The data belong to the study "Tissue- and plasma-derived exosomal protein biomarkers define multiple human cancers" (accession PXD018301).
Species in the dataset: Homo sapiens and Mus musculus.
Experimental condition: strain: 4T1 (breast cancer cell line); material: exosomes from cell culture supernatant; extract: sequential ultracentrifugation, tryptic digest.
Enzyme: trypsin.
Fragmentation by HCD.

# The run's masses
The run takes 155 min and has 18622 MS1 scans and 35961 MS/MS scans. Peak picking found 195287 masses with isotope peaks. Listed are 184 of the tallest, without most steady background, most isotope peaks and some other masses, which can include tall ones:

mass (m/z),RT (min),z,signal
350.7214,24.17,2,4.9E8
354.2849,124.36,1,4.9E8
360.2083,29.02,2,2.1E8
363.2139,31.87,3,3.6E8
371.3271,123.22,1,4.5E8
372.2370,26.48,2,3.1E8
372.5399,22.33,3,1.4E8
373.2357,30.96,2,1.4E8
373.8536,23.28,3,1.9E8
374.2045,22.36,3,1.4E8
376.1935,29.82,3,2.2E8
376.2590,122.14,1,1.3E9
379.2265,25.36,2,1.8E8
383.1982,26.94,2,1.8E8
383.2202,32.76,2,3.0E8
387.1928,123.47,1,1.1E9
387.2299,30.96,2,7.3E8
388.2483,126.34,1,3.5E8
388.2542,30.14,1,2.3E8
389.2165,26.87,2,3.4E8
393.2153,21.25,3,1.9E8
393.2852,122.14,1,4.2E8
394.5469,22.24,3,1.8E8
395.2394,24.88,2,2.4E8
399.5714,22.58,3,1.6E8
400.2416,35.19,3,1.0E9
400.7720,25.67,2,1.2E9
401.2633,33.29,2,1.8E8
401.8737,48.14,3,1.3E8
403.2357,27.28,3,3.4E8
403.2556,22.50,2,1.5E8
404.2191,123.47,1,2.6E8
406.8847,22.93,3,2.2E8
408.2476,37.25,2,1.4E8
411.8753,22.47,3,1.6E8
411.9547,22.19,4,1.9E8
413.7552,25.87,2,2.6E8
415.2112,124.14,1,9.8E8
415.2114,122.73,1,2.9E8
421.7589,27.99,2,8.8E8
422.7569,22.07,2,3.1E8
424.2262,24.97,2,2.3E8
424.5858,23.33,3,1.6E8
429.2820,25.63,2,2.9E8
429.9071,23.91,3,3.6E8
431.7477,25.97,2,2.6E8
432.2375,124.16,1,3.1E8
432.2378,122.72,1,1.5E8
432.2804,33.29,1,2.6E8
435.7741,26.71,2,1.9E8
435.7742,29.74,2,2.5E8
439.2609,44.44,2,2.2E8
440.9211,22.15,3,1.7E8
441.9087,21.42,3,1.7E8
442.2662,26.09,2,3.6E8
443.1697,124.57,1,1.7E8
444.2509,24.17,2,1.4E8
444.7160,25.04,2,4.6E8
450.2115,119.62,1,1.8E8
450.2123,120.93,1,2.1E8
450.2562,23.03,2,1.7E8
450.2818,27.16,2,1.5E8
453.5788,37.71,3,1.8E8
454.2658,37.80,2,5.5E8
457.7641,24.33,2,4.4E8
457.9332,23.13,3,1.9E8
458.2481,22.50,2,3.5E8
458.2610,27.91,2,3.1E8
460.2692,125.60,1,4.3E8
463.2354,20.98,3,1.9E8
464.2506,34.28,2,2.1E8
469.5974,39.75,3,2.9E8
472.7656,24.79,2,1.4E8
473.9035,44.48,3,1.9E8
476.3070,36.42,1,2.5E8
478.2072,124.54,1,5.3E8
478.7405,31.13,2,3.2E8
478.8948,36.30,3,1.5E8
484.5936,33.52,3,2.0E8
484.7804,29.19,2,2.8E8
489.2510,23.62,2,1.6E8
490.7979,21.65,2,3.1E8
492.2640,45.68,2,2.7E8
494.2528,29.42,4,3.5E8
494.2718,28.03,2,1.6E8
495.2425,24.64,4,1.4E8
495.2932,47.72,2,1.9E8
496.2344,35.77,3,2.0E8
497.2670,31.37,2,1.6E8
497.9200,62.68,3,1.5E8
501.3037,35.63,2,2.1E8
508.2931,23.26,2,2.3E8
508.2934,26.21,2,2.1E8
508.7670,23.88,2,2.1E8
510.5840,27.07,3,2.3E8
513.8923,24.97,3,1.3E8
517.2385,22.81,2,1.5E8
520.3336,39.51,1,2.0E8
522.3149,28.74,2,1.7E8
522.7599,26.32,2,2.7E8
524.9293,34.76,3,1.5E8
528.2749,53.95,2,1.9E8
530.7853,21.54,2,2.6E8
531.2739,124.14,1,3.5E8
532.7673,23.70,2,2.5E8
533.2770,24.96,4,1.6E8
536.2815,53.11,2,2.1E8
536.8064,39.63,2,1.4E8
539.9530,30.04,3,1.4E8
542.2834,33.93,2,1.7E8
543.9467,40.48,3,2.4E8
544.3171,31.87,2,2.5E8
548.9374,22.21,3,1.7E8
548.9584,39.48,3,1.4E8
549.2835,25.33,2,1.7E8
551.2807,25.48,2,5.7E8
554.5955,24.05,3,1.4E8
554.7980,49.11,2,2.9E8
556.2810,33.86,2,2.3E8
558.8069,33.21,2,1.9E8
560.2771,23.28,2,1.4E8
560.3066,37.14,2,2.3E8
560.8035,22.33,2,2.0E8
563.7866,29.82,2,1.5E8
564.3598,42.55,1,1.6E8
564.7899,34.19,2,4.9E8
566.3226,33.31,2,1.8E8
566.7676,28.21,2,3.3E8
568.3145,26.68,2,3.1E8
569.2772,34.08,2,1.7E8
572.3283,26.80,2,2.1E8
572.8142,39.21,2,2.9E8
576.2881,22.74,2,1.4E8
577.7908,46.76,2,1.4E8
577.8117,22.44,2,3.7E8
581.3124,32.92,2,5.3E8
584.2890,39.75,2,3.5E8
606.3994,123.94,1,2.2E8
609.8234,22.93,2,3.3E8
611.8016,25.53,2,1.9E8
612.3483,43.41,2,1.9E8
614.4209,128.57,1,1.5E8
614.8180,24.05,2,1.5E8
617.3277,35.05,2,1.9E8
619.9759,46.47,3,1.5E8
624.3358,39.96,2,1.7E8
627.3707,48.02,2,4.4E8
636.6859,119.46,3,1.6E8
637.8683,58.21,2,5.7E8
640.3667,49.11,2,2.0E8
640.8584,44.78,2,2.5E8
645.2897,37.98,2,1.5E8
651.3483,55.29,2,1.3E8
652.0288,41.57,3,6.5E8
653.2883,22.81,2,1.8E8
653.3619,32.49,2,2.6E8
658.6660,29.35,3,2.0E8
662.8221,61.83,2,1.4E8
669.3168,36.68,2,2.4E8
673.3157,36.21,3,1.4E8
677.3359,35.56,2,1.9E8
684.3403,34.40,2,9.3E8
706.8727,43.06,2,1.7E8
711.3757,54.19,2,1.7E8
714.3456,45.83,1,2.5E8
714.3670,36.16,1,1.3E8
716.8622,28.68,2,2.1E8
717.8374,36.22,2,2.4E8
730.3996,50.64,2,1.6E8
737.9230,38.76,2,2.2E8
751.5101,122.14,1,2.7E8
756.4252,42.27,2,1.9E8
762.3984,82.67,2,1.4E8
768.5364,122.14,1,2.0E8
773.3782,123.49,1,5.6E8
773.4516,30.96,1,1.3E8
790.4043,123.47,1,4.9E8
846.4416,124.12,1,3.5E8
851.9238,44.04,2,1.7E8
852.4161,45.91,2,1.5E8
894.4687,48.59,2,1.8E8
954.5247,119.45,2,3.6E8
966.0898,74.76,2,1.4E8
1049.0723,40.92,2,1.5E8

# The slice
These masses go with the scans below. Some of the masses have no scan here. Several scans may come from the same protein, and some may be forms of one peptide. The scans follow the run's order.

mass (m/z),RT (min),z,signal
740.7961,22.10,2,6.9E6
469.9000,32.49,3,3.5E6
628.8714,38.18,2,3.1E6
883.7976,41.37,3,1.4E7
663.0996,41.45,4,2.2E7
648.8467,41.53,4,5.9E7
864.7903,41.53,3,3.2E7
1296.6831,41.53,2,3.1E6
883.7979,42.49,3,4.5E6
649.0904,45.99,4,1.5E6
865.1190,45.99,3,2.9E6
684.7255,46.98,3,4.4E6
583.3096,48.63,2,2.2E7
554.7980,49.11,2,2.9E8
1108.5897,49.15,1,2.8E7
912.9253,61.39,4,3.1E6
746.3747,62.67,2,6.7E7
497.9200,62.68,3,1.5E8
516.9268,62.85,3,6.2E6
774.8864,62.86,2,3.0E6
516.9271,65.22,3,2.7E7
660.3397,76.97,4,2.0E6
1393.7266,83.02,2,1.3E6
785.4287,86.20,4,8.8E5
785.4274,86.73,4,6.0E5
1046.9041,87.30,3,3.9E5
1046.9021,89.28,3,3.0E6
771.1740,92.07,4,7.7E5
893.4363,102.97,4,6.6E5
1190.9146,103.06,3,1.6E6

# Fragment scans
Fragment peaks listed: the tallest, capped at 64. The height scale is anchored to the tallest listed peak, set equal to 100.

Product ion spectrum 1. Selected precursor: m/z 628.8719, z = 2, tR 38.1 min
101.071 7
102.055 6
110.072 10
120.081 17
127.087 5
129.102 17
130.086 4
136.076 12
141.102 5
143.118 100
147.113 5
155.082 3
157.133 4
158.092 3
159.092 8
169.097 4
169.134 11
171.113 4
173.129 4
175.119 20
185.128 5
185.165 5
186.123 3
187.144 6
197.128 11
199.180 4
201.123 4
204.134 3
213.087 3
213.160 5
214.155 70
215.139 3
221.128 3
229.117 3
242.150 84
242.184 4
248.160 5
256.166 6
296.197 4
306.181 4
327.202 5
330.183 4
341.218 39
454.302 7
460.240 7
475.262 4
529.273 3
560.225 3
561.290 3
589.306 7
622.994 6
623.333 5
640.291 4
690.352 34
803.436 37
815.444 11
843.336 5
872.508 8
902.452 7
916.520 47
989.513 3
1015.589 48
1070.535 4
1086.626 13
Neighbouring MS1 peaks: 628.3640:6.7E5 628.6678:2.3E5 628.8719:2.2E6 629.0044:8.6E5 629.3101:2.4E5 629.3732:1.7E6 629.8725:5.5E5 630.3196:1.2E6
Fragment annotation: 143.118 a1; 242.150 b2; 214.155 a2; 1015.589 y9; 916.520 y8; 341.218 b3; 803.436 y7; 690.352 y6; 175.119 y1; 1086.626 y10; 197.128 internal IT-18; 589.306 y5; 454.302 b4; 187.144 internal IT-28; 185.165 internal VL-28; 213.160 internal VL; 171.113 b1; 475.262 y4; 215.139 internal IT; 158.092 y1-17
Suggested sequence: (+57.02)-LAVLITNSNVR
Estimated probability: 0.85

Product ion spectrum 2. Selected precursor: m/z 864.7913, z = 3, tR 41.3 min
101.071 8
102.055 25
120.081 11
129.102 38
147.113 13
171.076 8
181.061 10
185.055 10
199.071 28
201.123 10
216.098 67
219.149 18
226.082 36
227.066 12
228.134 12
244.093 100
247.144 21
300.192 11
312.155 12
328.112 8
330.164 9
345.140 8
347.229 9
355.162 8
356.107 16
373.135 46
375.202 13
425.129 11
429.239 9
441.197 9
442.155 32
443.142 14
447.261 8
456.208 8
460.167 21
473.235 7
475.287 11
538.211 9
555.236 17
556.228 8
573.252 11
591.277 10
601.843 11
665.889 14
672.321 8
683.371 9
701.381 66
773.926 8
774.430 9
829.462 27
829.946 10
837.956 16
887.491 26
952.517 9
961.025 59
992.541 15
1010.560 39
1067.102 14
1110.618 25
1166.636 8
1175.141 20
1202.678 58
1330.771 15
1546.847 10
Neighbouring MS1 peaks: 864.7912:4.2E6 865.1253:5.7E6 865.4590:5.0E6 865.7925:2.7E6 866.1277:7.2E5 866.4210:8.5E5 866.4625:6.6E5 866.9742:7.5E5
Fragment annotation: 244.093 b2; 216.098 a2; 701.381 y6; 961.025 y16^2+; 1202.678 y10; 373.135 b3; 1010.560 y17^2+; 129.102 y1-18; 226.082 b2-18; 442.155 b4-18; 887.491 y15^2+; 1110.618 y19^2+; 102.055 imm. E; 247.144 internal VF; 460.167 b4; 1175.141 y20^2+; 219.149 internal VF-28; 555.236 b5-18; 837.956 y14^2+; 356.107 b3-17; 992.541 y8; 1330.771 y11; 443.142 b4-17; 665.889 y11^2+; 1067.102 y18^2+; 375.202 internal FVQ; 147.113 y1; 312.155 internal ESL-18; 228.134 internal VQ; 227.066 b2-17; 300.192 internal SLV; 120.081 imm. F; 573.252 b5; 475.287 y4; 601.843 y10^2+; 201.123 internal SL; 1546.847 y13; 774.430 y13^2+ M+1; 683.371 y6-18; 347.229 y3; 330.164 internal ESL; 952.517 y16-17^2+; 345.140 a3; 556.228 b5-17; 355.162 internal PEQ; 672.321 b6; 773.926 y13^2+; 447.261 internal SLVF; 101.071 imm. Q; 456.208 internal PEQT; 473.235 internal QTDK
Suggested sequence: NEESLVFVQTDKPIYKPEQTVK
Estimated probability: 0.99

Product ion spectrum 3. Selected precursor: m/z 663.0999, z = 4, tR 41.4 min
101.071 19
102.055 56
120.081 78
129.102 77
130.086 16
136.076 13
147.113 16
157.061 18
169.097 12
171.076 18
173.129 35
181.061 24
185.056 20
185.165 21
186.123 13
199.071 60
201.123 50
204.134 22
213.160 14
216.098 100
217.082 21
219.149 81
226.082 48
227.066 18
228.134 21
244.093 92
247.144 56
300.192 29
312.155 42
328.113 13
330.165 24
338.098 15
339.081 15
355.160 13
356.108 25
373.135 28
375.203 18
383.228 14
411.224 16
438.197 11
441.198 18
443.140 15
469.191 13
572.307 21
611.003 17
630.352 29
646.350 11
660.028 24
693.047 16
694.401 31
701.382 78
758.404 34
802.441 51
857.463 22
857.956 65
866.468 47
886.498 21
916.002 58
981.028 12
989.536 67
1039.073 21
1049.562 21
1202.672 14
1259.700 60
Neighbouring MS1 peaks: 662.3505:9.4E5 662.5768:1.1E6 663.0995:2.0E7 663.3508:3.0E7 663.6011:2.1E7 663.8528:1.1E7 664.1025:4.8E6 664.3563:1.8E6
Relative to scan 2, this peptide measures about 57.02 Da heavier. Shared peaks include scan 2's b2, b3, y1 and y6. Moved by the same mass, divided by the ion's charge: scan 2's y8 to 1049.562, y10 to 1259.700, y10^2+ to 630.352, y11^2+ to 694.401, y13^2+ to 802.441.
Fragment annotation: 216.098 a2; 244.093 b2; 219.149 internal VF-28; 120.081 imm. F; 701.382 y6; 129.102 y1-18; 989.536 y16^2+; 857.956 y14-17^2+; 199.071 internal ES-18; 1259.700 y10; 916.002 y15^2+; 247.144 internal VF; 102.055 imm. E; 802.441 y13^2+; 201.123 internal SL; 226.082 b2-18; 866.468 y14^2+; 312.155 internal ESL-18; 173.129 internal SL-28; 694.401 y11^2+; 630.352 y10^2+; 300.192 internal SLV; 373.135 b3; 356.108 b3-17; 660.028 y16^3+; 330.165 internal ESL; 857.463 y14-18^2+; 217.082 internal ES; 1049.562 y8; 228.134 internal VQ; 886.498 y7; 1039.073 y17^2+; 185.165 internal LV-28; 101.071 imm. Q; 227.066 b2-17; 375.203 internal FVQ; 611.003 y15^3+; 147.113 y1; 693.047 y17^3+; 130.086 y1-17; 443.140 b4-17; 213.160 internal LV; 136.076 imm. Y; 355.160 internal PEQ; 981.028 y16-17^2+
Suggested sequence: NEESLVFVQTDKPIYK(+57.02)PEQTVK
Estimated probability: 0.60
Alternative assignments: NEESLVFVQTDKPIYKPE(+57.02)QTVK, probability 0.15

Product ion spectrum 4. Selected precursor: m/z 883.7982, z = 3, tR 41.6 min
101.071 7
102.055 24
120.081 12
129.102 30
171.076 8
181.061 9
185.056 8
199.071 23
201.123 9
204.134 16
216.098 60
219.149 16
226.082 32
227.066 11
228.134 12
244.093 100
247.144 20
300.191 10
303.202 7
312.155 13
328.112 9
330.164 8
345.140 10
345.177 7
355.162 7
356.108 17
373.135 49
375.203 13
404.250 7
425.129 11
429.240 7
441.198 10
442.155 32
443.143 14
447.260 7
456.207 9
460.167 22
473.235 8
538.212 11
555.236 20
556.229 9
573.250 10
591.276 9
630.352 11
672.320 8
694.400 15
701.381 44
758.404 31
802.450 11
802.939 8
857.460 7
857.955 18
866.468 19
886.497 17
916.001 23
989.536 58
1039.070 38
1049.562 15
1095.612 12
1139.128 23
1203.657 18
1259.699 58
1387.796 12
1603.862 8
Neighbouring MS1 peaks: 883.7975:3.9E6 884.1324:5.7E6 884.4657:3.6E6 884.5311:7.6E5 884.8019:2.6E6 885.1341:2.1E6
Fragment annotation: no ion series assigned
Suggested sequence: not identified

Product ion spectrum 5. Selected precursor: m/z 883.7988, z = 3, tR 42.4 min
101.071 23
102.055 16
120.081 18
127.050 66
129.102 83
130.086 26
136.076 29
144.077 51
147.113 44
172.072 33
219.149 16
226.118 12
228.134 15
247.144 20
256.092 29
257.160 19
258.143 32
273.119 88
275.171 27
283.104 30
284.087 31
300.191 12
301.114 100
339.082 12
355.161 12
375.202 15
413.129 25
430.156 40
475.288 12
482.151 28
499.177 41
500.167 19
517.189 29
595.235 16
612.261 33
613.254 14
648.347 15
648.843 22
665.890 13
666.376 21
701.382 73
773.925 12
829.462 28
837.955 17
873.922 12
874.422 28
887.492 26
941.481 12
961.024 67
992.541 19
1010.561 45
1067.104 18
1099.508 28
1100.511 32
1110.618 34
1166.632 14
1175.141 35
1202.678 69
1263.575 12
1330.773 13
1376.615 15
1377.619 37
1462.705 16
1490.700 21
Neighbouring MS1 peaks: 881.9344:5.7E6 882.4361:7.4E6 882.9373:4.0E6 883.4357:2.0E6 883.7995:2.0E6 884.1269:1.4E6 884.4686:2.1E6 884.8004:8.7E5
Against scan 2, the neutral mass is about 57.02 Da heavier. Shared peaks include scan 2's y13^2+, y14^2+, y15^2+, y16^2+, y17^2+, y18^2+, y19^2+ and y20^2+. Shifted by that mass: that scan's b2 to 301.114, b3 to 430.156, b4 to 517.189.
Fragment annotation: 301.114 b2; 273.119 a2; 129.102 y1-18; 701.382 y6; 1202.678 y10; 961.024 y16^2+; 144.077 a1; 1010.561 y17^2+; 147.113 y1; 499.177 b4-18; 430.156 b3; 1175.141 y20^2+; 1110.618 y19^2+; 172.072 b1; 612.261 b5-18; 284.087 b2-17; 283.104 b2-18; 136.076 imm. Y; 517.189 b4; 130.086 y1-17; 887.492 y15^2+; 413.129 b3-17; 101.071 imm. Q; 247.144 internal VF; 500.167 b4-17; 992.541 y8; 120.081 imm. F; 1067.104 y18^2+; 837.955 y14^2+; 102.055 imm. E; 219.149 internal VF-28; 228.134 internal VQ; 375.202 internal FVQ; 1166.632 y20-17^2+; 1330.773 y11; 665.890 y11^2+; 475.288 y4; 300.191 internal SLV; 773.925 y13^2+; 355.161 internal PEQ
Suggested sequence: (+57.02)-NEESLVFVQTDKPIYKPEQTVK
Estimated probability: 0.55
Alternative assignments: NE(+57.02)ESLVFVQTDKPIYKPEQTVK, probability 0.25

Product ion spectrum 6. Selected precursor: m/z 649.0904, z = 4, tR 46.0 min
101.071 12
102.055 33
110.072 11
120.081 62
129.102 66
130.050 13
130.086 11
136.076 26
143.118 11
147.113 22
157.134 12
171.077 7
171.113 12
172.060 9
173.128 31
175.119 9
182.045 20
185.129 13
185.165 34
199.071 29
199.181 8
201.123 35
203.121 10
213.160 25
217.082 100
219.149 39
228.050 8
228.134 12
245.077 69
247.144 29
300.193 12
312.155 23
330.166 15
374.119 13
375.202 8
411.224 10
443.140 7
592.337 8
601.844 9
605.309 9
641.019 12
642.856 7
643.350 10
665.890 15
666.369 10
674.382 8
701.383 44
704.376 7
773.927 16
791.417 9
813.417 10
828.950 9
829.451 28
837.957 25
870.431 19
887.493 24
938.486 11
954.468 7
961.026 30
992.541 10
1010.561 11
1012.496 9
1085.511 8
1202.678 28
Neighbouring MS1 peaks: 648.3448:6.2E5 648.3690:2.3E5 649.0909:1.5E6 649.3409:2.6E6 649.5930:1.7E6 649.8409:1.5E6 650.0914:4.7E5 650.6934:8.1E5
Against scan 2, the neutral mass is about 0.98 Da heavier. Recurring here: scan 2's y10, y10^2+, y11^2+, y13^2+, y14^2+, y15^2+, y16^2+ and y17^2+. Shifted by that mass: that scan's b2 to 245.077, b3 to 374.119.
Fragment annotation: 217.082 a2; 245.077 b2; 129.102 y1-18; 120.081 imm. F; 701.383 y6; 219.149 internal VF-28; 201.123 internal SL; 185.165 internal LV-28; 102.055 imm. E; 173.128 internal SL-28; 961.026 y16^2+; 247.144 internal VF; 829.451 y14-17^2+; 1202.678 y10; 136.076 imm. Y; 213.160 internal LV; 837.957 y14^2+; 887.493 y15^2+; 312.155 internal ESL-18; 147.113 y1; 773.927 y13^2+; 330.166 internal ESL; 665.890 y11^2+; 374.119 b3; 300.193 internal SLV; 101.071 imm. Q; 228.134 internal VQ; 641.019 y16^3+; 130.086 y1-17; 1010.561 y17^2+; 992.541 y8; 828.950 y14-18^2+; 601.844 y10^2+; 228.050 b2-17; 375.202 internal FVQ; 443.140 b4-18
Suggested sequence: N(+0.98)EESLVFVQTDKPIYKPEQTVK
Estimated probability: 0.90

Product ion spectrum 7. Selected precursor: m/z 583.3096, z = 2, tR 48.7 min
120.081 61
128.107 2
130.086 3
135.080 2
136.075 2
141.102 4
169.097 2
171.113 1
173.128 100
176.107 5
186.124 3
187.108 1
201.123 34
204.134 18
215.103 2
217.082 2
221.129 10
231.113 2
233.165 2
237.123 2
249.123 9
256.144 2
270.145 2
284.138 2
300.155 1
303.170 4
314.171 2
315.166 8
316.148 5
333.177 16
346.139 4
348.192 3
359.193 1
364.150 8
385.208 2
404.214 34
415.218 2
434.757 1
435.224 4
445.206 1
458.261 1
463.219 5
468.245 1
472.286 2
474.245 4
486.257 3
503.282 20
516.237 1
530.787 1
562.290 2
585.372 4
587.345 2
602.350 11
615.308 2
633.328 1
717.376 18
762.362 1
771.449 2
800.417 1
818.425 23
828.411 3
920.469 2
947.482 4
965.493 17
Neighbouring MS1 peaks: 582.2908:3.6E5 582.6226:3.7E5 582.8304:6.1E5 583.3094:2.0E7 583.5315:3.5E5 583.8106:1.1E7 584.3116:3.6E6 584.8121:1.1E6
Fragment annotation: 173.128 a2; 120.081 imm. F; 404.214 y3; 201.123 b2; 818.425 y7; 503.282 y4; 717.376 y6; 204.134 y1; 965.493 y8; 333.177 y2; 602.350 y5; 221.129 internal FT-28; 249.123 internal FT; 364.150 internal FTD; 315.166 y2-18; 316.148 y2-17; 463.219 internal FTDV; 346.139 internal FTD-18; 474.245 y8-18^2+; 947.482 y8-18; 348.192 b3; 486.257 y4-17; 186.124 y1-18; 231.113 internal FT-18; 314.171 internal DVV; 415.218 internal TDVV; 217.082 internal TD; 215.103 internal DV; 385.208 internal DVVA; 300.155 internal VAE; 800.417 y7-18; 171.113 internal VA; 187.108 y1-17; 530.787 y9-18^2+; 359.193 y6^2+
Suggested sequence: SLFTDVVAEK(+57.02)
Estimated probability: 0.75

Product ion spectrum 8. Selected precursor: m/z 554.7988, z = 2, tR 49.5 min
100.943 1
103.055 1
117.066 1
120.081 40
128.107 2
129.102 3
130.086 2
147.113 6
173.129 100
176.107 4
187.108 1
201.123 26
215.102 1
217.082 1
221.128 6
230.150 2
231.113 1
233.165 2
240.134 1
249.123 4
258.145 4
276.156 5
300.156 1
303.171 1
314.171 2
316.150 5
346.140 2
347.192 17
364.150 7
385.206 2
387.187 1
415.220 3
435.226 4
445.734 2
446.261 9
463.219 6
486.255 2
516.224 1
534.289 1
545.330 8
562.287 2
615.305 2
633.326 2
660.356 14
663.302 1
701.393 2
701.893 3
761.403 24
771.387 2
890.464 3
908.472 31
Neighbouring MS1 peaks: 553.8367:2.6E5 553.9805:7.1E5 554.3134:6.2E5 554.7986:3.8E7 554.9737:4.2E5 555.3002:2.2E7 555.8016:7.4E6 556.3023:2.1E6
Fragment annotation: 173.129 a2; 120.081 imm. F; 908.472 y8; 201.123 b2; 761.403 y7; 347.192 y3; 660.356 y6; 446.261 y4; 545.330 y5; 364.150 internal FTD; 221.128 internal FT-28; 147.113 y1; 463.219 internal FTDV; 316.150 internal TDV; 276.156 y2; 249.123 internal FT; 258.145 y2-18; 890.464 y8-18; 129.102 y1-18; 415.220 internal TDVV; 346.140 internal FTD-18; 314.171 internal DVV; 445.734 y8-18^2+; 130.086 y1-17; 385.206 internal DVVA; 215.102 internal DV; 231.113 internal FT-18; 187.108 internal DV-28; 300.156 internal VAE; 217.082 internal TD
Suggested sequence: SLFTDVVAEK
Estimated probability: 0.99

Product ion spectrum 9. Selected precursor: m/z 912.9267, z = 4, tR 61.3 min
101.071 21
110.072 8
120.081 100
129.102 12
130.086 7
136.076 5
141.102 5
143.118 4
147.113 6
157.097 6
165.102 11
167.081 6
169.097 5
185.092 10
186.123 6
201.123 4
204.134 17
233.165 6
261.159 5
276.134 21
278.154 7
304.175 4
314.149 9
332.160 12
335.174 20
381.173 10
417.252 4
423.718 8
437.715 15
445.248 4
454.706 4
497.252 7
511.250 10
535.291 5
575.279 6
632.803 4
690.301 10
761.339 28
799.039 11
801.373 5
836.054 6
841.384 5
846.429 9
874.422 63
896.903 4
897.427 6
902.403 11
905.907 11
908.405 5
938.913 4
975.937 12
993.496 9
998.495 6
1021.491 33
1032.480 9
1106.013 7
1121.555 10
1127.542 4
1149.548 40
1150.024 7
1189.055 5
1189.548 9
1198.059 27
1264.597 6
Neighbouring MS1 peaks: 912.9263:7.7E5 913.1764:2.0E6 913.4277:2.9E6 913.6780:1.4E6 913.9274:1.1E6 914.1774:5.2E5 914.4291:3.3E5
Fragment annotation: no ion series assigned
Suggested sequence: none found

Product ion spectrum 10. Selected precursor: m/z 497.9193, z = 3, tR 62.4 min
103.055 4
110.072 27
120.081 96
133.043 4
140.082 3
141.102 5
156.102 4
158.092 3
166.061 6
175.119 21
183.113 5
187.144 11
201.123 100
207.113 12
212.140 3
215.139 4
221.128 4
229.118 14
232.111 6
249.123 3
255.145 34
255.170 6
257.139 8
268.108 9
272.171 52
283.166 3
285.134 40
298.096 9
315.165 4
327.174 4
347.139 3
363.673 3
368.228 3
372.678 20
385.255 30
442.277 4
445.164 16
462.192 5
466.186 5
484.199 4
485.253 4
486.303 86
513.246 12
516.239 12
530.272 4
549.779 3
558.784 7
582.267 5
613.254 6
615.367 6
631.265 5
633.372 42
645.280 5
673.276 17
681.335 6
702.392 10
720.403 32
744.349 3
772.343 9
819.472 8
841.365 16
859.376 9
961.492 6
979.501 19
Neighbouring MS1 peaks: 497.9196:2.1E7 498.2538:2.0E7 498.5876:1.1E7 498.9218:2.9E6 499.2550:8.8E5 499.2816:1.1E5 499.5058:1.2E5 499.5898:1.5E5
Fragment annotation: 201.123 a2; 120.081 imm. F; 486.303 y4; 272.171 y2; 633.372 y5; 285.134 internal FH; 255.145 y2-17; 720.403 y6; 385.255 y3; 110.072 imm. H; 175.119 y1; 979.501 y8; 673.276 b5; 445.164 internal FHC(+57.02); 841.365 b7-18; 229.118 b2; 513.246 b4; 187.144 internal TL-28; 702.392 y6-18; 772.343 b6; 859.376 b7; 298.096 internal HC(+57.02); 819.472 y7; 257.139 internal FH-28; 558.784 y9^2+; 961.492 y8-18; 615.367 y5-18; 645.280 a5; 485.253 a4; 221.128 internal FT-28; 215.139 internal TL; 484.199 internal HC(+57.02)VS; 133.043 imm. C(cam); 368.228 y3-17; 347.139 internal C(+57.02)VS; 249.123 internal FT; 744.349 a6; 158.092 y1-17; 549.779 y9-18^2+
Suggested sequence: DLFHC(+57.02)VSFTLPR
Estimated probability: 0.99

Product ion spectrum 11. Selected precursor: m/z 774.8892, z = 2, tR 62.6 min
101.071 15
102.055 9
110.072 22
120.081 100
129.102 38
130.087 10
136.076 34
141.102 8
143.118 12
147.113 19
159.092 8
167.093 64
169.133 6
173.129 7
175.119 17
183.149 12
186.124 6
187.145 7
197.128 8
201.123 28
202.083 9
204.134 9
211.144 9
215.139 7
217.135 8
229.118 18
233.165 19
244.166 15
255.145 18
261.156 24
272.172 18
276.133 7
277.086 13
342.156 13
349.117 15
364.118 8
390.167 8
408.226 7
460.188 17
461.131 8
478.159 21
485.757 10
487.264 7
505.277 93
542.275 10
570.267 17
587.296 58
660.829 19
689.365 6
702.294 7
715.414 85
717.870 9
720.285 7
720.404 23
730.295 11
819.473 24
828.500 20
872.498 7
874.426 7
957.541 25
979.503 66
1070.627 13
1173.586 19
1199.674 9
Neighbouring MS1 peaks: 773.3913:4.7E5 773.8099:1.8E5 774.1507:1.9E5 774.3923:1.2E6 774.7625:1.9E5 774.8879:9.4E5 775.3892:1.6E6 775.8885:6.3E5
Against scan 10, the neutral mass is about 57.03 Da heavier. The peaks in common include that scan's b2, y1, y2, y6, y7 and y8. Shifted by that mass, divided by the ion's charge: scan 10's b4 to 570.267, b5 to 730.295, y9^2+ to 587.296.
Fragment annotation: 120.081 imm. F; 979.503 y8; 587.296 y9^2+; 201.123 a2; 819.473 y7; 720.404 y6; 110.072 imm. H; 660.829 y10^2+; 1173.586 y9; 229.118 b2; 255.145 y2-17; 272.172 y2; 175.119 y1; 570.267 b4; 730.295 b5; 542.275 a4
Suggested sequence: DLFH(+57.02)C(+57.02)VSFTLPR
Estimated probability: 0.90

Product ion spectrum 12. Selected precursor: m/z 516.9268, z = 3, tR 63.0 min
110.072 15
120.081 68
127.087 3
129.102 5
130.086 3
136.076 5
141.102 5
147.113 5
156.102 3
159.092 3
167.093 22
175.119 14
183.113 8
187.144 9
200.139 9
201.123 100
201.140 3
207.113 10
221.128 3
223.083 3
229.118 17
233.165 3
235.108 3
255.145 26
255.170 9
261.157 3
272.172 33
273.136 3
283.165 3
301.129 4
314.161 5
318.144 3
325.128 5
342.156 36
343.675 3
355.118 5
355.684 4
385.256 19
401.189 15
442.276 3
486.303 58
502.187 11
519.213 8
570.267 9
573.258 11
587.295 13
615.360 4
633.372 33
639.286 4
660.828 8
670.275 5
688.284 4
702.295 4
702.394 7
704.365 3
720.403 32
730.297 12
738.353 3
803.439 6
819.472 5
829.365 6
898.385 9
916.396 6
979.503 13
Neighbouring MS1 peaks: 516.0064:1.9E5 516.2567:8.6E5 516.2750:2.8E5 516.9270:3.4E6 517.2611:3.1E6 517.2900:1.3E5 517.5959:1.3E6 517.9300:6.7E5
The same neutral mass as scan 11, in a different charge state and at about the same time. The peaks in common include that scan's b5, y1, y2, y6, y7, y8, y9^2+ and y10^2+.
Fragment annotation: 201.123 a2; 120.081 imm. F; 486.303 y4; 342.156 internal FH(+57.02); 633.372 y5; 272.172 y2; 720.403 y6; 255.145 y2-17; 385.256 y3; 229.118 b2; 110.072 imm. H; 175.119 y1; 979.503 y8; 587.295 y9^2+; 730.297 b5; 502.187 internal FH(+57.02)C(+57.02); 207.113 internal SF-28; 898.385 b7-18; 570.267 b4; 660.828 y10^2+; 702.394 y6-18; 916.396 b7; 829.365 b6; 819.472 y7; 314.161 internal FH(+57.02)-28; 355.118 internal H(+57.02)C(+57.02); 615.360 y5-18; 235.108 internal SF
Suggested sequence: DLFH(+57.02)C(+57.02)VSFTLPR
Estimated probability: 0.90

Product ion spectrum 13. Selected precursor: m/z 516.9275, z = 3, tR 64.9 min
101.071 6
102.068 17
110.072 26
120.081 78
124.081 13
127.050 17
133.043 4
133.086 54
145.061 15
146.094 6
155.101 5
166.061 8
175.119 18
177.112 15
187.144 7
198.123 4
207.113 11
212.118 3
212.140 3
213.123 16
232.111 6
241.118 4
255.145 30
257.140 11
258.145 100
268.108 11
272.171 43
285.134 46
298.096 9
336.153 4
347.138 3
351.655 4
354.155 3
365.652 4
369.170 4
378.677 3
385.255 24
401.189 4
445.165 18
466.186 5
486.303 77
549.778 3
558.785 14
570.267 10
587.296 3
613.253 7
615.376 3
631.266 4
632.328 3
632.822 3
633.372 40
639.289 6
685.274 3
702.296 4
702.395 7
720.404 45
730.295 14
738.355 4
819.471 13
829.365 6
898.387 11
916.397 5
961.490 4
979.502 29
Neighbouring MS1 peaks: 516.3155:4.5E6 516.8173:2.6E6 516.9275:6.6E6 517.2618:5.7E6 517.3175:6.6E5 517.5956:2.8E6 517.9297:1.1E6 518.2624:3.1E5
The same precursor as scan 12, but 2 min later. A modification may sit on another residue here, which would move the fragments between the two sites. Recurring here: that scan's y1, y2, y3, y4, y5, y6, y7 and y8.
Fragment annotation: 258.145 a2; 120.081 imm. F; 486.303 y4; 285.134 internal FH; 720.404 y6; 272.171 y2; 633.372 y5; 255.145 y2-17; 979.502 y8; 110.072 imm. H; 385.255 y3; 445.165 internal FHC(+57.02); 175.119 y1; 145.061 a1; 558.785 y9^2+; 730.295 b5; 819.471 y7; 898.387 b7-18; 257.140 internal FH-28; 570.267 b4; 298.096 internal HC(+57.02); 702.395 y6-18; 829.365 b6; 916.397 b7; 961.490 y8-18; 133.043 imm. C(cam); 365.652 b5^2+; 336.153 internal SFT; 347.138 internal C(+57.02)VS; 549.778 y9-18^2+
Suggested sequence: (+57.02)-DLFHC(+57.02)VSFTLPR
Estimated probability: 0.50
Alternative assignments: D(+57.02)LFHC(+57.02)VSFTLPR, probability 0.15; DLFH(+57.02)C(+57.02)VSFTLPR, probability 0.05

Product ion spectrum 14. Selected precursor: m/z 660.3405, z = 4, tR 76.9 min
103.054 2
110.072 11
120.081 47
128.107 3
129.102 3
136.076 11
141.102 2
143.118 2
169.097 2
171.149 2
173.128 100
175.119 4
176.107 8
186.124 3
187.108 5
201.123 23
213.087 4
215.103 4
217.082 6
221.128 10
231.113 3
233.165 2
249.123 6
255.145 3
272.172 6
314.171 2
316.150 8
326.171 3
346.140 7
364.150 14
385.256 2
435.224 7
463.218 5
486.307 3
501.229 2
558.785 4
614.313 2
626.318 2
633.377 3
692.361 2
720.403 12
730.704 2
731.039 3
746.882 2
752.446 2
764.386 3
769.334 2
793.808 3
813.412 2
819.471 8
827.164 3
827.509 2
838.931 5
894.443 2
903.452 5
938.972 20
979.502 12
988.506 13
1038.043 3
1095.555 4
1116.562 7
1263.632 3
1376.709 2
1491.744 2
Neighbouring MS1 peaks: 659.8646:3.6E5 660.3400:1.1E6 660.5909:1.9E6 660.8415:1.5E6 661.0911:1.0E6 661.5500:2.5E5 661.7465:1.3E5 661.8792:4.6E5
Against scan 11, the neutral mass is about 1089.57 Da heavier. Recurring here: that scan's y1, y2, y6, y7 and y8.
Fragment annotation: 173.128 a2; 120.081 imm. F; 201.123 b2; 938.972 y15^2+; 364.150 internal FTD; 988.506 y16^2+; 720.403 y6; 979.502 y8; 110.072 imm. H; 221.128 internal FT-28; 316.150 internal TDV; 819.471 y7; 1116.562 y9; 346.140 internal FTD-18; 435.224 internal VSFT; 217.082 internal TD; 249.123 internal FT; 272.172 y2; 187.108 internal VS; 903.452 y14^2+; 463.218 internal FTDV; 838.931 y13^2+; 1095.555 y18^2+; 215.103 internal DV; 558.785 y9^2+; 175.119 y1; 1263.632 y10; 486.307 y4; 255.145 y2-17; 633.377 y5; 231.113 internal FT-18; 764.386 y19^3+; 731.039 y18^3+ M+1; 1038.043 y17^2+; 385.256 y3; 894.443 y14-18^2+; 692.361 y17^3+; 626.318 y15^3+; 314.171 internal DVV; 169.097 internal VS-18; 501.229 internal AEK(+57.02)D; 1491.744 y12; 813.412 y20^3+; 1376.709 y11; 730.704 y18^3+
Suggested sequence: SLFTDVVAEK(+57.02)DLFHC(+57.02)VSFTLPR
Estimated probability: 0.80
Alternative assignments: SLFTDVVAEKD(+57.02)LFHC(+57.02)VSFTLPR, probability 0.05

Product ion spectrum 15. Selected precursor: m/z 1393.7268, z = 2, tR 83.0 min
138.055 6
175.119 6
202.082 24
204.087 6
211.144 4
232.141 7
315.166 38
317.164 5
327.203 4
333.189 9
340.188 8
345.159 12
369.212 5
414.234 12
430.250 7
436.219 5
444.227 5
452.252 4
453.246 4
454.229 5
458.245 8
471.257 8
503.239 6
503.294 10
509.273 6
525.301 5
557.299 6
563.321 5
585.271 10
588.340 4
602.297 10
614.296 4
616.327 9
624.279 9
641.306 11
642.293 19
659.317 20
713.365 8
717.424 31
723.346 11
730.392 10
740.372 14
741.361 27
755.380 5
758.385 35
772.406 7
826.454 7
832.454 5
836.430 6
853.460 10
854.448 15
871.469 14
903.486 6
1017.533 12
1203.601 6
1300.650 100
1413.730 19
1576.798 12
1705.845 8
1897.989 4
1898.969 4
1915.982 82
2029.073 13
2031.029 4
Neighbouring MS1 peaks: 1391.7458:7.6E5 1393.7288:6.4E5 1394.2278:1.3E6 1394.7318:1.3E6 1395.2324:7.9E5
Fragment annotation: 758.385 b14^2+; 232.141 y2; 175.119 y1; 557.299 b5; 836.430 b15^2+
Suggested sequence: TLVENGEM(+15.99)ILADGRRIVANSANVNGR picked at isotope +1
Estimated probability: 0.20
Alternative assignments: AVVGEEALTSDDLLYLEFLQKFER picked at isotope +1, probability 0.10

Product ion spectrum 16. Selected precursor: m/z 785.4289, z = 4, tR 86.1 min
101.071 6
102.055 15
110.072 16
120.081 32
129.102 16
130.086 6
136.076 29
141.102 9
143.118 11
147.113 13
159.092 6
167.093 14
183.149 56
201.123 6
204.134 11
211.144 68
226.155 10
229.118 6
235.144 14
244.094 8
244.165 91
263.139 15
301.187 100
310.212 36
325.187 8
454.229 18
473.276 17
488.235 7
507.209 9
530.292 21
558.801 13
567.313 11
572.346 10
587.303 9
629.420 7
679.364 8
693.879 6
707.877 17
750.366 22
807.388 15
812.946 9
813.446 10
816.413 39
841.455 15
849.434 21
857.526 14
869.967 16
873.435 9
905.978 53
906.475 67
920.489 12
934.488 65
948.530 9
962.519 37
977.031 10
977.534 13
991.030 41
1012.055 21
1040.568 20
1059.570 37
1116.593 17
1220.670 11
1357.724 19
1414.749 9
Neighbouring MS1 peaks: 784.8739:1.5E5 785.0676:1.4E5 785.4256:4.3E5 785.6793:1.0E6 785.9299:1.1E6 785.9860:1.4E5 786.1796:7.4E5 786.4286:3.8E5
Fragment annotation: 244.165 y2; 211.144 internal PL; 934.488 b15^2+; 183.149 internal PL-28; 991.030 b16^2+; 962.519 y8; 1059.570 y9; 310.212 internal LVP; 120.081 imm. F; 136.076 imm. Y; 750.366 y6; 530.292 y9^2+; 849.434 y7; 1040.568 b17^2+; 454.229 internal PLNE; 473.276 internal PLVY; 707.877 b11^2+; 129.102 y1-18; 869.967 b14^2+; 110.072 imm. H; 263.139 internal VY; 102.055 imm. E; 857.526 b7; 235.144 internal VY-28; 147.113 y1; 1220.670 b10; 567.313 internal PLNEL; 813.446 b13^2+ M+1; 226.155 y2-18; 572.346 internal PLVYV; 1414.749 b11; 812.946 b13^2+; 587.303 y5; 507.209 internal YVED; 244.094 internal NE; 325.187 internal PLN; 488.235 y4; 130.086 y1-17; 229.118 internal LD; 201.123 internal LD-28
Suggested sequence: FRIVLLDESFH(+57.02)PLNELVPLVYVEDPK
Estimated probability: 0.65
Alternative assignments: FRIVLLDE(+57.02)SFHPLNELVPLVYVEDPK, probability 0.05

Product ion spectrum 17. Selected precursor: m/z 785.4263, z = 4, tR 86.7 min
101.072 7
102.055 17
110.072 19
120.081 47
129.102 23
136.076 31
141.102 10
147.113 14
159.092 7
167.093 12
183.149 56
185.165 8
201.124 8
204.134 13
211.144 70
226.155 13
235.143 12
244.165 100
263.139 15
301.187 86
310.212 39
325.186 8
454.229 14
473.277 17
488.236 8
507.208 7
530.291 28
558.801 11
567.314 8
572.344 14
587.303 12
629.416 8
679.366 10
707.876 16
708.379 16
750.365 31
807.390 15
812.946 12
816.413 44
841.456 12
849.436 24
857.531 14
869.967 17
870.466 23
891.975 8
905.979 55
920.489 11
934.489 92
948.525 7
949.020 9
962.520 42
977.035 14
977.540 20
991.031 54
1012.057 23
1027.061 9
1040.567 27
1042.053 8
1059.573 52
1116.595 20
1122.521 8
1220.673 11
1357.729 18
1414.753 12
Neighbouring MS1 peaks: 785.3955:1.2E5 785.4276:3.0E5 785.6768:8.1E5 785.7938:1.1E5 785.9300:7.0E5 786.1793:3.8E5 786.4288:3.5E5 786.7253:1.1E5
Fragment annotation: 244.165 y2; 934.489 b15^2+; 211.144 internal PL; 183.149 internal PL-28; 991.031 b16^2+; 1059.573 y9; 120.081 imm. F; 962.520 y8; 310.212 internal LVP; 750.365 y6; 136.076 imm. Y; 530.291 y9^2+; 1040.567 b17^2+; 849.436 y7; 870.466 b14^2+ M+1; 129.102 y1-18; 110.072 imm. H; 869.967 b14^2+; 473.277 internal PLVY; 102.055 imm. E; 708.379 b11^2+ M+1; 707.876 b11^2+; 263.139 internal VY; 147.113 y1; 454.229 internal PLNE; 857.531 b7; 572.344 internal PLVYV; 226.155 y2-18; 1414.753 b11; 587.303 y5; 812.946 b13^2+; 235.143 internal VY-28; 1220.673 b10; 567.314 internal PLNEL; 629.416 b5; 325.186 internal PLN; 488.236 y4; 507.208 internal YVED
Suggested sequence: FRIVLLDESFH(+57.02)PLNELVPLVYVEDPK
Estimated probability: 0.65
Alternative assignments: FRIVLLDE(+57.02)SFHPLNELVPLVYVEDPK, probability 0.05

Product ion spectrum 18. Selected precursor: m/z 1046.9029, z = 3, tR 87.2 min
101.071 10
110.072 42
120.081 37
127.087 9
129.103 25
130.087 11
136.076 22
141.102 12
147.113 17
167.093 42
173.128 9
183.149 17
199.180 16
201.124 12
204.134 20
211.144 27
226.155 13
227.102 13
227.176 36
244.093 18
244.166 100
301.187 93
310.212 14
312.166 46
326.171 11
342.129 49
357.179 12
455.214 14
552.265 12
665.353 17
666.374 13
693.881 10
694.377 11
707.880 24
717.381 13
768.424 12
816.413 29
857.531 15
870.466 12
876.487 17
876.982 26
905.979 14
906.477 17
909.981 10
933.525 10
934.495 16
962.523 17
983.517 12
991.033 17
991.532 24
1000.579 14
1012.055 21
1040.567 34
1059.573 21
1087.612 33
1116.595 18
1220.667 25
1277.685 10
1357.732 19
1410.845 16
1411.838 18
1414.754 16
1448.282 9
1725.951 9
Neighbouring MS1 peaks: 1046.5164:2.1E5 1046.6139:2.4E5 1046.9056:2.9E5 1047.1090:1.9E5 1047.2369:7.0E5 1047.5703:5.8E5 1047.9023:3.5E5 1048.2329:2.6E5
Fragment annotation: 244.166 y2; 342.129 internal EDP; 110.072 imm. H; 120.081 imm. F; 1040.567 b17^2+; 1220.667 b10; 129.103 y1-18; 991.532 b16^2+ M+1; 707.880 b11^2+; 136.076 imm. Y; 1059.573 y9; 147.113 y1; 991.033 b16^2+; 962.523 y8; 1414.754 b11; 934.495 b15^2+; 857.531 b7; 310.212 internal LVP; 226.155 y2-18; 357.179 internal LNE; 130.087 y1-17; 1448.282 b24^2+
Suggested sequence: FRIVLLDESFH(+57.02)PLNELVPLVYVEDPK
Estimated probability: 0.30
Alternative assignments: FRIVLLDE(+57.02)SFHPLNELVPLVYVEDPK, probability 0.10

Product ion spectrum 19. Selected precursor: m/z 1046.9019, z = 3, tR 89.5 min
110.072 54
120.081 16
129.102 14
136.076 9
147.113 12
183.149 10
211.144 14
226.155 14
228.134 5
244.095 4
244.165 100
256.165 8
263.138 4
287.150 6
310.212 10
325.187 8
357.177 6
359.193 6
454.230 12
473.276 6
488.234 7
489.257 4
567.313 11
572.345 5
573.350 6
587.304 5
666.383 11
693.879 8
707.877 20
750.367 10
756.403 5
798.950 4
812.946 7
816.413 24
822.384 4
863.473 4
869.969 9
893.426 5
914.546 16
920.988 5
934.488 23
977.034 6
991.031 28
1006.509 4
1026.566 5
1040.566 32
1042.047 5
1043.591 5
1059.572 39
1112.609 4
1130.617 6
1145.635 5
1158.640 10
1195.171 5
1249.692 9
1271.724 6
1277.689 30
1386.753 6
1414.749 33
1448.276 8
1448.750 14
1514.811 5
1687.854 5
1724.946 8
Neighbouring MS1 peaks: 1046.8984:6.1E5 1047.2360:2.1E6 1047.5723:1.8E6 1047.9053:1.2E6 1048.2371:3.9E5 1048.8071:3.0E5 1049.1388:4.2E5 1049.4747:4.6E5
Fragment annotation: 244.165 y2; 110.072 imm. H; 1059.572 y9; 1414.749 b11; 1040.566 b17^2+; 1277.689 b10; 991.031 b16^2+; 934.488 b15^2+; 707.877 b11^2+; 914.546 b7; 120.081 imm. F; 211.144 internal PL; 129.102 y1-18; 226.155 y2-18; 454.230 internal PLNE; 147.113 y1; 666.383 internal PLNELV; 567.313 internal PLNEL; 310.212 internal LVP; 1158.640 y10; 183.149 internal PL-28; 750.367 y6; 1249.692 a10; 136.076 imm. Y; 869.969 b14^2+; 1724.946 y15; 325.187 internal PLN; 1448.276 b24^2+; 812.946 b13^2+; 488.234 y4; 473.276 internal PLVY; 1271.724 y11; 359.193 y3; 1386.753 a11; 1130.617 b9; 357.177 internal LNE; 573.350 b4; 1043.591 b8; 587.304 y5; 572.345 internal PLVYV; 1195.171 b20^2+; 1514.811 y13; 228.134 internal LN; 756.403 b12^2+; 1145.635 b19^2+; 1026.566 b8-17; 244.095 internal NE; 1112.609 b9-18; 263.138 internal VY
Suggested sequence: (+57.02)-FRIVLLDESFHPLNELVPLVYVEDPK
Estimated probability: 0.20
Alternative assignments: FRIVLLD(+57.02)ESFHPLNELVPLVYVEDPK, probability 0.05

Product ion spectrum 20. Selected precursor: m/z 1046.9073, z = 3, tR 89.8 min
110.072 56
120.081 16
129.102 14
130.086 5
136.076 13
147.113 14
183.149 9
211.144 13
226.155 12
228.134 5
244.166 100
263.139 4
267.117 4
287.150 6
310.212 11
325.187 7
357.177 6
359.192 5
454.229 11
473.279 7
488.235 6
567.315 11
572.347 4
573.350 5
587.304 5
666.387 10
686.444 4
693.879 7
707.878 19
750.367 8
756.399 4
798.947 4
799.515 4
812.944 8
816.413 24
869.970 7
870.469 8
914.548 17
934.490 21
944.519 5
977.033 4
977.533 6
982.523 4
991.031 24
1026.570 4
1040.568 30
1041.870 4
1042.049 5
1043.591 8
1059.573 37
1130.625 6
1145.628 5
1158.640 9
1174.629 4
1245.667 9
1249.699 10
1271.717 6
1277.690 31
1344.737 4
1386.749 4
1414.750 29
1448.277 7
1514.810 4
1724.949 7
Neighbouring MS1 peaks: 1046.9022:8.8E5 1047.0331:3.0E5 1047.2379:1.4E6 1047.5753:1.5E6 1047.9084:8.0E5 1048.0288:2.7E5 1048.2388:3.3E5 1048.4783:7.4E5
Fragment annotation: no ion series assigned
Suggested sequence: unassigned

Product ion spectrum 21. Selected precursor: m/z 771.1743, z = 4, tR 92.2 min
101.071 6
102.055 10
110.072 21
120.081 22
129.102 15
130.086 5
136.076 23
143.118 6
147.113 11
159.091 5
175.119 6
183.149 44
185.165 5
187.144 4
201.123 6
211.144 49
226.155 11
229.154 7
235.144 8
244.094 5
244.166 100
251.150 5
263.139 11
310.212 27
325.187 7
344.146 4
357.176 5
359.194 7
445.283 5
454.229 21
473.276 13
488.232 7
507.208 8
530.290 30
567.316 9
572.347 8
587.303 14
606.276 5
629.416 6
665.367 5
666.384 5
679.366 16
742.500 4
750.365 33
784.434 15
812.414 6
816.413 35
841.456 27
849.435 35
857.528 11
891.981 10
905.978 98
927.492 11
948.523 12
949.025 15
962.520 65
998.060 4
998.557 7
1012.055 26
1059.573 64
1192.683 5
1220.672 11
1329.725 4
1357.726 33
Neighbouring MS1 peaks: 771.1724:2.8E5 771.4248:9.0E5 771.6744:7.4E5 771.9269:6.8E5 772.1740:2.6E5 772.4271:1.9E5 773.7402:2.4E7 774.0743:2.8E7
Fragment annotation: 244.166 y2; 905.978 b15^2+; 962.520 y8; 1059.573 y9; 211.144 internal PL; 183.149 internal PL-28; 849.435 y7; 750.365 y6; 1357.726 b11; 530.290 y9^2+; 841.456 b14^2+; 310.212 internal LVP; 1012.055 b17^2+; 136.076 imm. Y; 120.081 imm. F; 454.229 internal PLNE; 110.072 imm. H; 679.366 b11^2+; 784.434 b13^2+; 129.102 y1-18; 587.303 y5; 473.276 internal PLVY; 226.155 y2-18; 147.113 y1; 857.528 b7; 263.139 internal VY; 1220.672 b10; 102.055 imm. E; 567.316 internal PLNEL; 235.144 internal VY-28; 572.347 internal PLVYV; 507.208 internal YVED; 488.232 y4; 359.194 y3; 325.187 internal PLN; 629.416 b5; 357.176 internal LNE; 244.094 internal NE; 130.086 y1-17; 666.384 internal PLNELV; 742.500 b6; 344.146 internal VED; 1329.725 a11
Suggested sequence: FRIVLLDESFHPLNELVPLVYVEDPK
Estimated probability: 0.99

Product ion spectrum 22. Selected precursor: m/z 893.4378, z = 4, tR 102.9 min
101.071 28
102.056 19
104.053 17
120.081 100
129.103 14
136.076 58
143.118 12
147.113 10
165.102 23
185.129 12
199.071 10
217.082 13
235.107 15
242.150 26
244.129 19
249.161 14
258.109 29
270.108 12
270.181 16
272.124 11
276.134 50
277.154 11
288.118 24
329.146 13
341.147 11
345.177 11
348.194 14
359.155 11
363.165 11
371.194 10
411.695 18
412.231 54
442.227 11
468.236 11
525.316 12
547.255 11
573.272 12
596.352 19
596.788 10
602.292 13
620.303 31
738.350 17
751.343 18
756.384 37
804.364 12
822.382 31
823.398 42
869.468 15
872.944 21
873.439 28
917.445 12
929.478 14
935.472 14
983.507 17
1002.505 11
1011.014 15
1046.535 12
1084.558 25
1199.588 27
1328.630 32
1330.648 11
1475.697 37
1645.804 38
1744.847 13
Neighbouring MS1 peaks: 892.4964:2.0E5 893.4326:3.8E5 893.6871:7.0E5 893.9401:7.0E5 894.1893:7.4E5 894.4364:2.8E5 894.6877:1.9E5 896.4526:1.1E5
Fragment annotation: 120.081 imm. F; 136.076 imm. Y; 412.231 y3; 276.134 b2; 823.398 y14^2+; 1645.804 y14; 1475.697 y12; 756.384 y6; 1328.630 y11; 822.382 b8; 620.303 b6; 258.109 internal QE; 101.071 imm. Q; 873.439 y15^2+ M+1; 1199.588 y10; 242.150 internal LQ; 1084.558 y9; 288.118 internal EAS; 872.944 y15^2+; 596.352 y5; 102.056 imm. E; 751.343 b7; 983.507 y8; 738.350 y12^2+; 104.053 imm. M; 270.181 internal LVG; 1011.014 y17^2+; 235.107 internal AY; 869.468 y7; 929.478 y16^2+; 348.194 internal AYL; 129.103 y1-18; 249.161 internal YL-28; 935.472 b9; 217.082 internal SE; 602.292 b6-18; 329.146 internal QEA; 525.316 y4; 185.129 internal AL; 804.364 b8-18; 917.445 b9-18; 270.108 internal EAS-18; 1046.535 y18^2+; 277.154 internal YL; 1002.505 y17-17^2+; 442.227 internal ALQE; 359.155 internal ASEA; 363.165 b3; 345.177 internal SSAV; 371.194 internal LQE; 199.071 internal SE-18; 147.113 y1
Suggested sequence: FQSSAVMALQEASEAYLVGLFEDTNLC(+57.02)AIH(+57.02)AK
Estimated probability: 0.75

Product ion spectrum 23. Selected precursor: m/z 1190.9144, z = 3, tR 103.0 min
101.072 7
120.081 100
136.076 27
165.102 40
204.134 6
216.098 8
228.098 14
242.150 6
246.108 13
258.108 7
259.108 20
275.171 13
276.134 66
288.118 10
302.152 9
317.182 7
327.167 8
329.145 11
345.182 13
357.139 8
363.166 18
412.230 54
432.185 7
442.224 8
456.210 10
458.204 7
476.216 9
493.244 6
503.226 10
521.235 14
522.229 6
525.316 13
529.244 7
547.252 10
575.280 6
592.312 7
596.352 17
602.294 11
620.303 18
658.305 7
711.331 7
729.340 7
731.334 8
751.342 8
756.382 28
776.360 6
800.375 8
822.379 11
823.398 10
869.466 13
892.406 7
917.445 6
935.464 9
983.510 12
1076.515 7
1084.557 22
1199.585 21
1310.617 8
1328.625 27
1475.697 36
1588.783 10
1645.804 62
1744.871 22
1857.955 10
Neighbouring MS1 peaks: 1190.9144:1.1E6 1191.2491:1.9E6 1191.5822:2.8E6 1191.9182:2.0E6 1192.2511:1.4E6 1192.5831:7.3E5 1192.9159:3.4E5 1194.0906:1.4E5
Fragment annotation: no ion series assigned
Suggested sequence: unknown

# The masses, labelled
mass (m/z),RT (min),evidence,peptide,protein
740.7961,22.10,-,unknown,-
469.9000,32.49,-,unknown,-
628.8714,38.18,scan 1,(+57.02)-LAVLITNSNVR,Galk1
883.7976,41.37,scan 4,unknown,-
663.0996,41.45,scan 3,NEESLVFVQTDKPIYK(+57.02)PEQTVK (uncertain),"A2M of Bos taurus, a contaminant, if the peptide is right"
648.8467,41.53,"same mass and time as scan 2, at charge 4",NEESLVFVQTDKPIYKPEQTVK,"A2M of Bos taurus, a contaminant"
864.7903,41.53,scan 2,NEESLVFVQTDKPIYKPEQTVK,"A2M of Bos taurus, a contaminant"
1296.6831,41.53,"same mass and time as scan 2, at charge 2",NEESLVFVQTDKPIYKPEQTVK,"A2M of Bos taurus, a contaminant"
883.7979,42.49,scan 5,(+57.02)-NEESLVFVQTDKPIYKPEQTVK (uncertain),"A2M of Bos taurus, a contaminant, if the peptide is right"
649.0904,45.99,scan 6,N(+0.98)EESLVFVQTDKPIYKPEQTVK,"A2M of Bos taurus, a contaminant"
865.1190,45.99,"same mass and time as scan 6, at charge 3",N(+0.98)EESLVFVQTDKPIYKPEQTVK,"A2M of Bos taurus, a contaminant"
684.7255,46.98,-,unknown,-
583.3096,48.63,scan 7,SLFTDVVAEK(+57.02) (uncertain),"A2M of Bos taurus, a contaminant, if the peptide is right"
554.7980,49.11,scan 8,SLFTDVVAEK,"A2M of Bos taurus, a contaminant"
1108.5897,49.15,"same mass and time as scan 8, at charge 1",SLFTDVVAEK,"A2M of Bos taurus, a contaminant"
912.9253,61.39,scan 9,unknown,-
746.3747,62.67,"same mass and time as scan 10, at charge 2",DLFHC(+57.02)VSFTLPR,"A2M of Bos taurus, a contaminant"
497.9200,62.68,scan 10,DLFHC(+57.02)VSFTLPR,"A2M of Bos taurus, a contaminant"
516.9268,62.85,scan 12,DLFH(+57.02)C(+57.02)VSFTLPR,"A2M of Bos taurus, a contaminant"
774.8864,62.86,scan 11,DLFH(+57.02)C(+57.02)VSFTLPR,"A2M of Bos taurus, a contaminant"
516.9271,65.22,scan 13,(+57.02)-DLFHC(+57.02)VSFTLPR (uncertain),"A2M of Bos taurus, a contaminant, if the peptide is right"
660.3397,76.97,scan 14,SLFTDVVAEK(+57.02)DLFHC(+57.02)VSFTLPR (site uncertain),"A2M of Bos taurus, a contaminant"
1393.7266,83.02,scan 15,TLVENGEM(+15.99)ILADGRRIVANSANVNGR picked at isotope +1 (only a guess),-
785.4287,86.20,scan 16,FRIVLLDESFH(+57.02)PLNELVPLVYVEDPK (uncertain),"A2M of Bos taurus, a contaminant, if the peptide is right"
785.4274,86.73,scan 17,FRIVLLDESFH(+57.02)PLNELVPLVYVEDPK (uncertain),"A2M of Bos taurus, a contaminant, if the peptide is right"
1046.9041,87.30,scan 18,FRIVLLDESFH(+57.02)PLNELVPLVYVEDPK (only a guess),"A2M of Bos taurus, a contaminant, if the peptide is right"
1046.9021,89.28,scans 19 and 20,(+57.02)-FRIVLLDESFHPLNELVPLVYVEDPK (only a guess),"A2M of Bos taurus, a contaminant, if the peptide is right"
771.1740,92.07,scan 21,FRIVLLDESFHPLNELVPLVYVEDPK,"A2M of Bos taurus, a contaminant"
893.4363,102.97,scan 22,FQSSAVMALQEASEAYLVGLFEDTNLC(+57.02)AIH(+57.02)AK (uncertain),"H3c2, if the peptide is right"
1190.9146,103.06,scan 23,unknown,-

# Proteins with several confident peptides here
- Scans 2, 6, 8, 10, 11, 12, 14 and 21: 5 peptides of Alpha-2-macroglobulin (A2M, Q7SIH1, Bos taurus), a common contaminant. These scans cover residues 72-93 and 124-171 of its 1510 residues. Scans 3, 5, 7, 13, 16, 17, 18 and 19 may belong here too.